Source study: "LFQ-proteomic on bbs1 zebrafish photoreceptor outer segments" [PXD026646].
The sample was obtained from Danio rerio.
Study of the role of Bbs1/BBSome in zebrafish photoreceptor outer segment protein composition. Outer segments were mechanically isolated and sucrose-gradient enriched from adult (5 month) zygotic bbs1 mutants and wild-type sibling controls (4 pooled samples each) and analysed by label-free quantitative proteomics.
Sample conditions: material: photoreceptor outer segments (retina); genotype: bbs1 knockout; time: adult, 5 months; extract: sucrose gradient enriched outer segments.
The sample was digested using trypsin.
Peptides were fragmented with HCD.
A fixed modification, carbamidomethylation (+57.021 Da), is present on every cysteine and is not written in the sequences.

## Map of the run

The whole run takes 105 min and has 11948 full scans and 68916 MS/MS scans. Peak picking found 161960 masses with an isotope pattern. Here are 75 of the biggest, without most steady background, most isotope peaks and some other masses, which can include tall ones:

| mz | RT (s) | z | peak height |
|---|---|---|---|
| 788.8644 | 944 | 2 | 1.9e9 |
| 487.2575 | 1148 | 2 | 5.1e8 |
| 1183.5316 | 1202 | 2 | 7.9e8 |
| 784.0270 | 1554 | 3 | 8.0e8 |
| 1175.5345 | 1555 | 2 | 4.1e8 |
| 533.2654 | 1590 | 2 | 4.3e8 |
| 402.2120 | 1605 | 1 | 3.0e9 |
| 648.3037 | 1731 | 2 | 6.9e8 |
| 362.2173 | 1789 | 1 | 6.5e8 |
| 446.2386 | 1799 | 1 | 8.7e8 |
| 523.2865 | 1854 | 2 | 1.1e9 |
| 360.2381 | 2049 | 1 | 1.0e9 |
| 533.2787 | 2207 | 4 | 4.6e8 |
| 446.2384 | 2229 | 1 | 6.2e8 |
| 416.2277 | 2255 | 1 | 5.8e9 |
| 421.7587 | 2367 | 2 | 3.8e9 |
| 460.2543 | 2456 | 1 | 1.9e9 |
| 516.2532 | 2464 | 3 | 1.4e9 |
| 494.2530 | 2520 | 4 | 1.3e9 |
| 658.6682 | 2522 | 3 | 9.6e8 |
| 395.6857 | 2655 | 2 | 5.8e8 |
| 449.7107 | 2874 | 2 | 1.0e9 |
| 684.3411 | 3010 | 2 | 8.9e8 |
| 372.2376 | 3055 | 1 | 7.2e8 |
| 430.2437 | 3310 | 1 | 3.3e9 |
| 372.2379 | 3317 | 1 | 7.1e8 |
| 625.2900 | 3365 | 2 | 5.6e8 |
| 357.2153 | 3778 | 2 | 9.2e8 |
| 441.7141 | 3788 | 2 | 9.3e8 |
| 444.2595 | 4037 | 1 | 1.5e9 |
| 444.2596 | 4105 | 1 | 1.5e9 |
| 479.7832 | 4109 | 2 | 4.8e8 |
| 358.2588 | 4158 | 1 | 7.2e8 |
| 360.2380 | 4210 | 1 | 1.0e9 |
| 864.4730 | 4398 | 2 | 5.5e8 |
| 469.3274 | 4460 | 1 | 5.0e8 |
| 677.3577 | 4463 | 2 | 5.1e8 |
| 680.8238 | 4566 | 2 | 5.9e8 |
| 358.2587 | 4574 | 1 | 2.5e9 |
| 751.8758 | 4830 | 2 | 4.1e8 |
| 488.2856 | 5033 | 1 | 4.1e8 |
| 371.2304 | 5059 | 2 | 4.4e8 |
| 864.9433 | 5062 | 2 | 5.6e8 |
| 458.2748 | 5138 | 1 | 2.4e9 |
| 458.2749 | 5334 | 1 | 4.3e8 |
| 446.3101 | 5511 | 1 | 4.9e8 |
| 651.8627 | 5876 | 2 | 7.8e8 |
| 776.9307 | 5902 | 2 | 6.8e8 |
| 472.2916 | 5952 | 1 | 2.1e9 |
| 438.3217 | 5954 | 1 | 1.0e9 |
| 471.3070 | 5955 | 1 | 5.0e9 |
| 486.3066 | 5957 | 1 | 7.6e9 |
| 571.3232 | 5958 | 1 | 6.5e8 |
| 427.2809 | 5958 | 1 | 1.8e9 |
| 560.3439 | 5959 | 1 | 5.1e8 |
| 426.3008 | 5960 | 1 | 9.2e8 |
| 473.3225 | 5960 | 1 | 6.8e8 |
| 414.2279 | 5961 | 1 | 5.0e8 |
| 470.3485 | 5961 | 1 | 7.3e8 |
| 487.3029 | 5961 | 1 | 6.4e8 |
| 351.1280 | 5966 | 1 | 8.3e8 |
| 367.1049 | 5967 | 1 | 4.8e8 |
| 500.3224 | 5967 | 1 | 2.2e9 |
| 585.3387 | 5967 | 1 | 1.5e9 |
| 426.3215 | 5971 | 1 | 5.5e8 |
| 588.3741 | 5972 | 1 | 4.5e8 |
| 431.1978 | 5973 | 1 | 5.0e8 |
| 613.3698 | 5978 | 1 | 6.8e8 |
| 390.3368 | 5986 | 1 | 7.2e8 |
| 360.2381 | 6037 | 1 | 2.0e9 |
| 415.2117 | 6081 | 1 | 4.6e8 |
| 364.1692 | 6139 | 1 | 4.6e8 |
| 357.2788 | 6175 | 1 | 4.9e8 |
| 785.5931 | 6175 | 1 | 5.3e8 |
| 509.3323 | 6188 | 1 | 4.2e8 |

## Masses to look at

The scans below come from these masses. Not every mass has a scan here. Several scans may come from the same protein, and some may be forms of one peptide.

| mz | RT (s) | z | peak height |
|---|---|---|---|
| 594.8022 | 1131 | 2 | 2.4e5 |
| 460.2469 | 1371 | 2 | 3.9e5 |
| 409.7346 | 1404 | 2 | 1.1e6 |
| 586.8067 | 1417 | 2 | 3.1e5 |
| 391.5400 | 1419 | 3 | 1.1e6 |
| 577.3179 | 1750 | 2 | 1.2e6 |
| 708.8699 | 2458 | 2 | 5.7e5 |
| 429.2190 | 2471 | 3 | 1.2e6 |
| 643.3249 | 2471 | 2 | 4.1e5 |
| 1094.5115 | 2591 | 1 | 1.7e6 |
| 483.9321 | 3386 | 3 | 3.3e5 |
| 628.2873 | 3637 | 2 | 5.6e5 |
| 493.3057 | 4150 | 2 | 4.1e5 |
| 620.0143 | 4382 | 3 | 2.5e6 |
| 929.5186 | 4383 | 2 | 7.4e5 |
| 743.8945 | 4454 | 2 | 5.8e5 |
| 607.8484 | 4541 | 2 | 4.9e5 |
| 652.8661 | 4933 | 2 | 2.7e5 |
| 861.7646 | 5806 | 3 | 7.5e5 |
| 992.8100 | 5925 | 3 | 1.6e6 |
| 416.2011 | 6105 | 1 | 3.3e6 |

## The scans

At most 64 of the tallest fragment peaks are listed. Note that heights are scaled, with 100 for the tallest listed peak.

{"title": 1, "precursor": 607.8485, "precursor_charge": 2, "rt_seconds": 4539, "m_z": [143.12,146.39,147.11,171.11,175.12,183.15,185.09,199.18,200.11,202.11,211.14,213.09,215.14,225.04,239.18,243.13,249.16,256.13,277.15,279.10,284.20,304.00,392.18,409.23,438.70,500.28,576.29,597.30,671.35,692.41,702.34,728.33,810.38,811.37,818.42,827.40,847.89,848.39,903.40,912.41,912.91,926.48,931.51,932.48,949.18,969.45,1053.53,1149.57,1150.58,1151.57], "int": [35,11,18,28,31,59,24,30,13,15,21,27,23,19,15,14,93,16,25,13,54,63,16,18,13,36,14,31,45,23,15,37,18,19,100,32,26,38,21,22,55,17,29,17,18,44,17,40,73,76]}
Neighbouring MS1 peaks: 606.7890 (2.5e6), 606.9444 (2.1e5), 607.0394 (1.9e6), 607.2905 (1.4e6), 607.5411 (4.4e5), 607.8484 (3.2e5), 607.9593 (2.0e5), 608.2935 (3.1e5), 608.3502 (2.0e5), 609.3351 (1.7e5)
Best hit: GILLFGNPQQK, confident, 99%
Protein: Very long-chain specific acyl-CoA dehydrogenase, mitochondrial (acadvl, A0AB32TU96)
Annotated peaks: y1 (147.11), y4 (500.28), y6 (671.35), y7 (818.42), b2 (171.11), b3 (284.20), y5-17 (597.30), a2 (143.12)

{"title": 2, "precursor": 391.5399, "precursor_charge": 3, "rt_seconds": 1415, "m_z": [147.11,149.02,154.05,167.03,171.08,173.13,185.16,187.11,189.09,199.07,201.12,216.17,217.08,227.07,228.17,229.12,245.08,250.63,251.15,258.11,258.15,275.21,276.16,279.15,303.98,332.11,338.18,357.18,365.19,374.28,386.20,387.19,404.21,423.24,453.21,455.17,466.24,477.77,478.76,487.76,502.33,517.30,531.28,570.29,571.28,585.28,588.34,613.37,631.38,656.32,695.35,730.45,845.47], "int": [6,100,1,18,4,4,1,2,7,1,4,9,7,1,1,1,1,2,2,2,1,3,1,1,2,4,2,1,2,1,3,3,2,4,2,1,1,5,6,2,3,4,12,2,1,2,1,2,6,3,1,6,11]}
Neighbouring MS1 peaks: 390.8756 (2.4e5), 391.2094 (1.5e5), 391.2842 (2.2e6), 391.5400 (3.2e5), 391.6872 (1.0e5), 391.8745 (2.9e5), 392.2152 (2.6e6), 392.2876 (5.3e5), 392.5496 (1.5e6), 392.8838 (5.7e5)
Best hit: IHNYGAIQEK, probable, 90%
Protein: Very long-chain specific acyl-CoA dehydrogenase, mitochondrial (acadvl, A0AB32TU96)
Annotated peaks: y1 (147.11), y2 (276.16), y3 (404.21), y4 (517.30), y5 (588.34), b2 (251.15), b3 (365.19), b5 (585.28), b6 (656.32), y2-18 (258.15), y3-18 (386.20), y3-17 (387.19), y4-17^2+ (250.63)
Probably co-isolated: LSEDVEQVKK, charge 3, m/z 392.22; its peaks: b2 (201.12), y2 (275.21), y3 (374.28), y4 (502.33), y5 (631.38), y6 (730.45), y7 (845.47)

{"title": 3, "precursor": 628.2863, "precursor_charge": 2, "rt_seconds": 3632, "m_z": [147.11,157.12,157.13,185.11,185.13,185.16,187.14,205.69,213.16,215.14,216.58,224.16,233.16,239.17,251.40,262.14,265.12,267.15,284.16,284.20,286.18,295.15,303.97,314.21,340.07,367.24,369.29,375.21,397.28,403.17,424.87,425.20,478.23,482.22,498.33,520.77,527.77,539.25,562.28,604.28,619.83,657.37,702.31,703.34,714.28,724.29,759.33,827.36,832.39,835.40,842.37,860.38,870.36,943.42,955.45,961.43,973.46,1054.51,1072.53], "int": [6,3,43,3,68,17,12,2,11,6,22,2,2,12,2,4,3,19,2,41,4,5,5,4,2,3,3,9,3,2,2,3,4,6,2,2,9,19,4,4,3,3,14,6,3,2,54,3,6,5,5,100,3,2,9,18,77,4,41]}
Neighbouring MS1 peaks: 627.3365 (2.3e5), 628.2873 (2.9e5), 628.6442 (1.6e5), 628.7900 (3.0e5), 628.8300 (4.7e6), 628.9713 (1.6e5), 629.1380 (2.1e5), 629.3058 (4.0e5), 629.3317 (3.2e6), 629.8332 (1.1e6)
Best hit: FFEEVNDPMK, probable, 90%
Protein: Very long-chain specific acyl-CoA dehydrogenase, mitochondrial (acadvl, A0AB32TU96)
Annotated peaks: y1 (147.11), y3 (375.21), y5 (604.28), y6 (703.34), y7 (832.39), y8 (961.43), b2 (295.15), y8-18 (943.42), a2 (267.15)
Probably co-isolated: ALVLTGYGGYDK, charge 2, m/z 628.83; its peaks: b2 (185.13), y2 (262.14), b3 (284.20), b4 (397.28), y3 (425.20), y4 (482.22), b5 (498.33), y5 (539.25), y6 (702.31), y7 (759.33), y8 (860.38), y9 (973.46), y10 (1072.53)

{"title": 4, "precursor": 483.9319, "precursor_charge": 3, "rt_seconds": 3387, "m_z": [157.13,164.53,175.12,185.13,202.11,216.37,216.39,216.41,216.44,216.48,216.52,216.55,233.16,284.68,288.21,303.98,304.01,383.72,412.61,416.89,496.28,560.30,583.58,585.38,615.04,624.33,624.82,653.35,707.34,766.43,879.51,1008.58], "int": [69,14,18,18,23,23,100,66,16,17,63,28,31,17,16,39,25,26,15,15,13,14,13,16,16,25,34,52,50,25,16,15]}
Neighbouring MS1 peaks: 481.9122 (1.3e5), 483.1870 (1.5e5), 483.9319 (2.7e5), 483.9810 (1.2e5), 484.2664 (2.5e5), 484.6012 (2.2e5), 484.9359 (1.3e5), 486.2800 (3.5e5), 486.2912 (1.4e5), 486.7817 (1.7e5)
Best hit: ALQEELLNNHLR, confident, 99%
Protein: Ankyrin repeat domain-containing protein 26 isoform X1 (si:ch211-272n13.3, A0AB32TCK8)
Annotated peaks: y1 (175.12), y2 (288.21), y5 (653.35), y6 (766.43), y6^2+ (383.72), y7 (879.51), y8 (1008.58), b2 (185.13), y9-18^2+ (560.30), y10-18^2+ (624.33), y10-17^2+ (624.82), a2 (157.13)

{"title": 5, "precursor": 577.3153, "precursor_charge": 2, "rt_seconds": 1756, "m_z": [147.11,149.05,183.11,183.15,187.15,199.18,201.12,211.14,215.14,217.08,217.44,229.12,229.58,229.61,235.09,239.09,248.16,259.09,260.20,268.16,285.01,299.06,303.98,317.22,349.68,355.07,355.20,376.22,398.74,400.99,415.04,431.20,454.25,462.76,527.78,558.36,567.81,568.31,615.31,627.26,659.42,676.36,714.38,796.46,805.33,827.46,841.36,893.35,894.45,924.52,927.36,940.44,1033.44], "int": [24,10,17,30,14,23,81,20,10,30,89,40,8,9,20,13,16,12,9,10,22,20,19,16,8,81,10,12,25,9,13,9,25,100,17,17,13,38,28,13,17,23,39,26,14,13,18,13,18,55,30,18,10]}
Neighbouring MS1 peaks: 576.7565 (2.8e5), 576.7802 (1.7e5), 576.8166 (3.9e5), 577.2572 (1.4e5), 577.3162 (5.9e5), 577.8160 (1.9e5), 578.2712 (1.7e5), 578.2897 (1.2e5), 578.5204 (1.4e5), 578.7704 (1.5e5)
Best hit: VEEHTLQGLK, confident, 99%
Protein: Very long-chain specific acyl-CoA dehydrogenase, mitochondrial (acadvl, A0AB32TU96)
Annotated peaks: y1 (147.11), y2 (260.20), y3 (317.22), y5 (558.36), y6 (659.42), y7 (796.46), y7^2+ (398.74), y9^2+ (527.78), b2 (229.12), y8-18^2+ (454.25), a2 (201.12), p-18^2+ (568.31)

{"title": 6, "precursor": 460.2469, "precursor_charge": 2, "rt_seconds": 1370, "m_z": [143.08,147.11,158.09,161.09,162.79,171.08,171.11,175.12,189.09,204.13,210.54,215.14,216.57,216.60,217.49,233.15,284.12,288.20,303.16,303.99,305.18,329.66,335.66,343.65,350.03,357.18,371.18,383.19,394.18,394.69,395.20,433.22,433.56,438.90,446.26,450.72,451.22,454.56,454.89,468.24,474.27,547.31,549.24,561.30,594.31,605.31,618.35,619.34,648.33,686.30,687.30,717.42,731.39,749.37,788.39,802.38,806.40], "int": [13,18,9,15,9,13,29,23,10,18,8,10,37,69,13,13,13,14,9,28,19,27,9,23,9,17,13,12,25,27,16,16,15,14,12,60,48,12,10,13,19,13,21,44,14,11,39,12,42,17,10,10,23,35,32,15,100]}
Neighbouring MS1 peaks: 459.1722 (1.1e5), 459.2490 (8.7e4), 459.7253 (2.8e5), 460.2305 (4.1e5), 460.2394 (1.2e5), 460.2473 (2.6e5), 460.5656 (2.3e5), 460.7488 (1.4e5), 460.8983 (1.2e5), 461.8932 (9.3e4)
Best hit: IGTSSGEIR, confident, 99%
Protein: Protocadherin 2 alpha b2 (pcdh2ab2, A0A8M1N3N1)
Annotated peaks: y1 (175.12), y2 (288.20), y4 (474.27), y5 (561.30), y6 (648.33), y7 (749.37), y8 (806.40), b2 (171.11), y1-17 (158.09), y8-18 (788.39)

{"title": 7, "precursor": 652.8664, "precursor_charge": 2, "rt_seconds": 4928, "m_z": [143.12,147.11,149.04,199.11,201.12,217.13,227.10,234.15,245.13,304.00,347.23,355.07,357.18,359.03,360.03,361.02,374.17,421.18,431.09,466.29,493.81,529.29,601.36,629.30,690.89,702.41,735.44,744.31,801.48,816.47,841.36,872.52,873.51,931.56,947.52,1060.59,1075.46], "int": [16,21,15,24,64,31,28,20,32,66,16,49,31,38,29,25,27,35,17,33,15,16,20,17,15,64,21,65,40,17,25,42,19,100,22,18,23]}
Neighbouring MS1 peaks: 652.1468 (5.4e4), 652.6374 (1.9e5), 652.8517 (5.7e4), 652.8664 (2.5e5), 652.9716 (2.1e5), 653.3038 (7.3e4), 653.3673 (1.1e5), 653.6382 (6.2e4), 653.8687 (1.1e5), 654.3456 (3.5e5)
Best hit: FPEPVINVYVK, likely, 65%
Protein: Protocadherin 2 alpha b2 (pcdh2ab2, A0A8M1N3N1), if the peptide is right
Annotated peaks: y1 (147.11), y6 (735.44), y8 (931.56), y8^2+ (466.29), y9 (1060.59), b2 (245.13), b3 (374.17), a2 (217.13)

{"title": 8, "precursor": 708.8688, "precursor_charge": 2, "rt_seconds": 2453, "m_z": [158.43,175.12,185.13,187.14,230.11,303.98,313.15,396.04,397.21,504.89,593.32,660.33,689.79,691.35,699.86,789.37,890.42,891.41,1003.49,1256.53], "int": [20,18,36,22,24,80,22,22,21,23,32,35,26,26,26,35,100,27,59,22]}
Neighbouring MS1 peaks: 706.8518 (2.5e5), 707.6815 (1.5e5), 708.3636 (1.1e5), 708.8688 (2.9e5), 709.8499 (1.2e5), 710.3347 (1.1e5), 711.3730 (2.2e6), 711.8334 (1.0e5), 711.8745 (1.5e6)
Best hit: LATQLTEEEQVR, confident, 99%
Protein: RING finger protein 11 (rnf11b, B0V2S5)
Annotated peaks: y1 (175.12), y5 (660.33), y6 (789.37), y7 (890.42), y8 (1003.49), b2 (185.13), b4-17 (397.21), p-18^2+ (699.86), int TQ (230.11)

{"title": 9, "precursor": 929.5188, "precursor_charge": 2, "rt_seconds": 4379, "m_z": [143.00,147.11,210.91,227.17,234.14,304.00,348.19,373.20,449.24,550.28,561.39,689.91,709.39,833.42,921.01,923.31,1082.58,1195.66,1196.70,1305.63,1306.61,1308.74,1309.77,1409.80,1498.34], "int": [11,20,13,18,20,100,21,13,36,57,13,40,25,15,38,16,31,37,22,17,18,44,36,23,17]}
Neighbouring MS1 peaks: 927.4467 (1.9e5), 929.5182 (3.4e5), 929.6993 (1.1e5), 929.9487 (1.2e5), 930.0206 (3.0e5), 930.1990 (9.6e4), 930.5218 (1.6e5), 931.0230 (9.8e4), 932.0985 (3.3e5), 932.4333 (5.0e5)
Best hit: IIVDELRQDIITTNSK, confident, 99%
Protein: Small ribosomal subunit protein RACK1 (gnb2l1, O42248)
Annotated peaks: y1 (147.11), y2 (234.14), y3 (348.19), y4 (449.24), y5 (550.28), y12^2+ (709.39), b2 (227.17), b9 (1082.58), b10 (1195.66), b11 (1308.74), b12 (1409.80), p-17^2+ (921.01)

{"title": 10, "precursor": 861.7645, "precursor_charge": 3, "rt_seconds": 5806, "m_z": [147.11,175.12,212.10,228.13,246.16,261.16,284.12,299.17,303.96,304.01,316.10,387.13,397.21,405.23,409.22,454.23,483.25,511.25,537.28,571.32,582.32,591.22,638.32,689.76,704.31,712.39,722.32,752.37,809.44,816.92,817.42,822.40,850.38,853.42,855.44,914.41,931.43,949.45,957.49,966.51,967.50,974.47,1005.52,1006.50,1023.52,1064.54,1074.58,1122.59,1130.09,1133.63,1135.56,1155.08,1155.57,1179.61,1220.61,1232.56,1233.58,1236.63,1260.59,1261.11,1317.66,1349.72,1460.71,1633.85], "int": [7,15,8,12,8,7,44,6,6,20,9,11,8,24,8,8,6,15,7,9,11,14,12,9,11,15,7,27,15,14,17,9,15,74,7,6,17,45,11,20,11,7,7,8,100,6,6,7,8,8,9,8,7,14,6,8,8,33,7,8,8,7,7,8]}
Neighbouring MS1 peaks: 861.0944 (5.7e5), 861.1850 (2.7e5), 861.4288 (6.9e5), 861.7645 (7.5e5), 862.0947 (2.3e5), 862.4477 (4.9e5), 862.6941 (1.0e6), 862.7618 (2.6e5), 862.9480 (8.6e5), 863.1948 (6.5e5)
Best hit: EM[Oxidation]GAFGLQVPADLGGVGLTNTQYAR as its M+2 isotope, confident, 99%
Protein: Very long-chain specific acyl-CoA dehydrogenase, mitochondrial (acadvl, A0AB32TU96)
Annotated peaks: y1 (175.12), y2 (246.16), y3 (409.22), y4 (537.28), y5 (638.32), y6 (752.37), y7 (853.42), y8 (966.51), y9 (1023.52), y10 (1122.59), y11 (1179.61), y12 (1236.63), y13 (1349.72), y16^2+ (816.92), b7 (722.32), b8 (850.38), b9 (949.45), b12 (1232.56), y9-18 (1005.52), y9-17 (1006.50), b3-18 (316.10), b4-18 (387.13), b6-18 (591.22), b7-18 (704.31), b9-18 (931.43), int QV (228.13), int PAD (284.12), int GLQ (299.17), int PADL (397.21), int PADLG (454.23), int PADLGG (511.25), y16^2+ 13C (817.42)

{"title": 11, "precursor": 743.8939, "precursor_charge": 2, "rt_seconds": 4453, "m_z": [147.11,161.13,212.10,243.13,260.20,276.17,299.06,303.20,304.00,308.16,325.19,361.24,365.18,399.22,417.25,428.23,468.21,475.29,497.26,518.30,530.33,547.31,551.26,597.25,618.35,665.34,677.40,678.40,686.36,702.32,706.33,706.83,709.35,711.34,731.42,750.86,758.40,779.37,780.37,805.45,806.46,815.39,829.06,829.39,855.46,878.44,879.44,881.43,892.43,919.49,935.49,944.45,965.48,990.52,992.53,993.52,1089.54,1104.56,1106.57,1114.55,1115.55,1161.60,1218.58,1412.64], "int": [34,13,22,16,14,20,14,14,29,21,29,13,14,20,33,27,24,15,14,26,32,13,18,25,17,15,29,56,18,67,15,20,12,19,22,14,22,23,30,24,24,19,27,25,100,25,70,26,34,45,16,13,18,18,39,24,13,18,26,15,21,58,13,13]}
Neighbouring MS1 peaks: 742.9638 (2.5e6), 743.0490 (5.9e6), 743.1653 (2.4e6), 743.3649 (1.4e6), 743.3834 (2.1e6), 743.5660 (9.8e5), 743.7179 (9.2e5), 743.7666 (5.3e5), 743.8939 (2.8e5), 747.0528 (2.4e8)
Best hit: NPLGNAGMLAGEITK as its M+1 isotope, confident, 99%
Protein: Very long-chain specific acyl-CoA dehydrogenase, mitochondrial (acadvl, A0AB32TU96)
Annotated peaks: y1 (147.11), y3 (361.24), y5 (547.31), y6 (618.35), y7 (731.42), y9 (919.49), y10 (990.52), y11 (1104.56), y12 (1161.60), y14^2+ (686.36), b2 (212.10), b3 (325.19), b3-17 (308.16), b4-17 (365.18)

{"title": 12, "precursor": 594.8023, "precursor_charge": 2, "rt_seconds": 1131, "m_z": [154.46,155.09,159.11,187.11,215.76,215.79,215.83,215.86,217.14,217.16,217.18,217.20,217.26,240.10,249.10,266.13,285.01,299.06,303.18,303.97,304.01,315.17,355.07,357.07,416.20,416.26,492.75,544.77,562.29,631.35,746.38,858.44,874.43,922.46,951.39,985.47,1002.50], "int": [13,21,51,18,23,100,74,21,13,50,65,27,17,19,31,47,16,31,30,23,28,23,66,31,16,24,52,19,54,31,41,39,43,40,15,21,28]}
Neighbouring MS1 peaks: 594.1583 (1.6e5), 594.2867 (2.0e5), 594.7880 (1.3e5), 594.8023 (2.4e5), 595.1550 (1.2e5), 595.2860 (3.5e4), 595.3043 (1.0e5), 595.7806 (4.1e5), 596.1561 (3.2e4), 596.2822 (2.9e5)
Best hit: SVQQDSQIQR, confident, 99%
Protein: Ankyrin repeat domain-containing protein 26 isoform X1 (si:ch211-272n13.3, A0AB32TCK8)
Annotated peaks: y2 (303.18), y3 (416.26), y5 (631.35), y6 (746.38), y7 (874.43), y8 (1002.50), b2 (187.11), b3 (315.17), y8-17 (985.47), y8-18^2+ (492.75), a2 (159.11)

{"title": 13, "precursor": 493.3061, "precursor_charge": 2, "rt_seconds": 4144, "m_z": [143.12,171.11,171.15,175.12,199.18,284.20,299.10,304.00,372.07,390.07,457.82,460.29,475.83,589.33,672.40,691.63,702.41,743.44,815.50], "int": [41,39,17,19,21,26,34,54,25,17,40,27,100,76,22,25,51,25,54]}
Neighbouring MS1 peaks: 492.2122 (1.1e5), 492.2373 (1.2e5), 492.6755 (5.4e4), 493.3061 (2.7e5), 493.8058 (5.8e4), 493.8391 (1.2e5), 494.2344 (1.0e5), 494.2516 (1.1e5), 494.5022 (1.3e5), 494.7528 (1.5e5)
Best hit: AVLLETLAR, confident, 99%
Protein: Ankyrin repeat domain-containing protein 26 isoform X1 (si:ch211-272n13.3, A0AB32TCK8)
Annotated peaks: y1 (175.12), y4 (460.29), y5 (589.33), y6 (702.41), y7 (815.50), b2 (171.11), b3 (284.20), a2 (143.12)

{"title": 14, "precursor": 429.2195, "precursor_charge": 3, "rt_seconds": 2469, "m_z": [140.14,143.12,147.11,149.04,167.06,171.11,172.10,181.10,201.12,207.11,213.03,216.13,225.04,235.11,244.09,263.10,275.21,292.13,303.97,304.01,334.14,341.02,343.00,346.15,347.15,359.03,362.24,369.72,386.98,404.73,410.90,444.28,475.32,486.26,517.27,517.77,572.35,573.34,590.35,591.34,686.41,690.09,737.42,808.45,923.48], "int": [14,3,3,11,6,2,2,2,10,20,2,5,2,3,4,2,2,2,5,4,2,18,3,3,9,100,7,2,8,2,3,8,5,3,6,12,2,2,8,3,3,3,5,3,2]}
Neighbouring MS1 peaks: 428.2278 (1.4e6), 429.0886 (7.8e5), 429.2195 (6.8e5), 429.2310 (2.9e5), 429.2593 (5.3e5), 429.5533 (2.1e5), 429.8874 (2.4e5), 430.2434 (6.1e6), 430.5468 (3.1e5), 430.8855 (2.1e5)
Best hit: AYQDAFDISKK, confident, 99%
Protein: 14-3-3 protein beta/alpha-B (ywhabb, Q7T356)
Annotated peaks: y1 (147.11), y2 (275.21), y3 (362.24), y4 (475.32), y5 (590.35), y6 (737.42), y7 (808.45), y7^2+ (404.73), y8 (923.48), b2 (235.11), y9-18^2+ (517.27), y9-17^2+ (517.77), a2 (207.11), int DAF (334.14)

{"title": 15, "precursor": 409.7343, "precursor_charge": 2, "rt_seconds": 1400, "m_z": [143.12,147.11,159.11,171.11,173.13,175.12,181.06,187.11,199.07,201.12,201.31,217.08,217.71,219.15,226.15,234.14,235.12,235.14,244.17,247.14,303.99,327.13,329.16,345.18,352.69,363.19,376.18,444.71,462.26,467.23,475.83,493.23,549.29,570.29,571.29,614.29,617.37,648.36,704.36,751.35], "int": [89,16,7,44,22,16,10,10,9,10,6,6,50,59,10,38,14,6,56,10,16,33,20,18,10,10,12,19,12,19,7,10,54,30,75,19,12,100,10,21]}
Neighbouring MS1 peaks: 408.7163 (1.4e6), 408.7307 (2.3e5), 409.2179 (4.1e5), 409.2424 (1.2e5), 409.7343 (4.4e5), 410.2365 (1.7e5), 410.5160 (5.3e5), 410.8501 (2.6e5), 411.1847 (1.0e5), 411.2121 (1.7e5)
Best hit: AVVSVESK, confident, 99%
Protein: Very long-chain specific acyl-CoA dehydrogenase, mitochondrial (acadvl, A0AB32TU96)
Annotated peaks: y1 (147.11), y2 (234.14), y3 (363.19), y4 (462.26), y5 (549.29), y6 (648.36), b2 (171.11), y3-18 (345.18), a2 (143.12)

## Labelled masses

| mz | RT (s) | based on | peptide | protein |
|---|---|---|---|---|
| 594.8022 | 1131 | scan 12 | SVQQDSQIQR | si:ch211-272n13.3 |
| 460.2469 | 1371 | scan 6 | IGTSSGEIR | pcdh2ab2 |
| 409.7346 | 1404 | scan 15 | AVVSVESK | acadvl |
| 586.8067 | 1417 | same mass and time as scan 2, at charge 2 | IHNYGAIQEK | acadvl |
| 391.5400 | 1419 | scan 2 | IHNYGAIQEK | acadvl |
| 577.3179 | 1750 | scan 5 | VEEHTLQGLK | acadvl |
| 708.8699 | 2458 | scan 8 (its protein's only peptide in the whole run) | LATQLTEEEQVR | rnf11b (rests on one peptide) |
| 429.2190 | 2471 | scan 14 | AYQDAFDISKK | ywhabb |
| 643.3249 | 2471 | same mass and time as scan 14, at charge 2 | AYQDAFDISKK | ywhabb |
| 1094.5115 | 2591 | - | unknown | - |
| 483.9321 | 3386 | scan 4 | ALQEELLNNHLR | si:ch211-272n13.3 |
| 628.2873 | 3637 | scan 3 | FFEEVNDPMK | acadvl |
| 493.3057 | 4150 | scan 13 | AVLLETLAR | si:ch211-272n13.3 |
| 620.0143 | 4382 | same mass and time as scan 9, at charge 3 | IIVDELRQDIITTNSK | gnb2l1 |
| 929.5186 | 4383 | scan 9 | IIVDELRQDIITTNSK | gnb2l1 |
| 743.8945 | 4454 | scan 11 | NPLGNAGMLAGEITK as its M+1 isotope | acadvl |
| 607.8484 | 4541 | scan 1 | GILLFGNPQQK | acadvl |
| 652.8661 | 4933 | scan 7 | FPEPVINVYVK (uncertain) | pcdh2ab2, if the peptide is right |
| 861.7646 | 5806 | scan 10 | EM[Oxidation]GAFGLQVPADLGGVGLTNTQYAR as its M+2 isotope | acadvl |
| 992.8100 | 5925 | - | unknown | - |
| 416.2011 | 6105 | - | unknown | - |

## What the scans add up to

- Scans 1, 2, 3, 5, 10, 11 and 15: 7 peptides of Very long-chain specific acyl-CoA dehydrogenase, mitochondrial (acadvl, A0AB32TU96). These scans cover residues 69-76, 117-126, 133-167, 193-203, 378-387 and 498-512 of its 659 residues.
- Scans 4, 12 and 13: 3 peptides of Ankyrin repeat domain-containing protein 26 isoform X1 (si:ch211-272n13.3, A0AB32TCK8). These scans cover residues 1912-1923, 2137-2145 and 2702-2711 of its 2890 residues.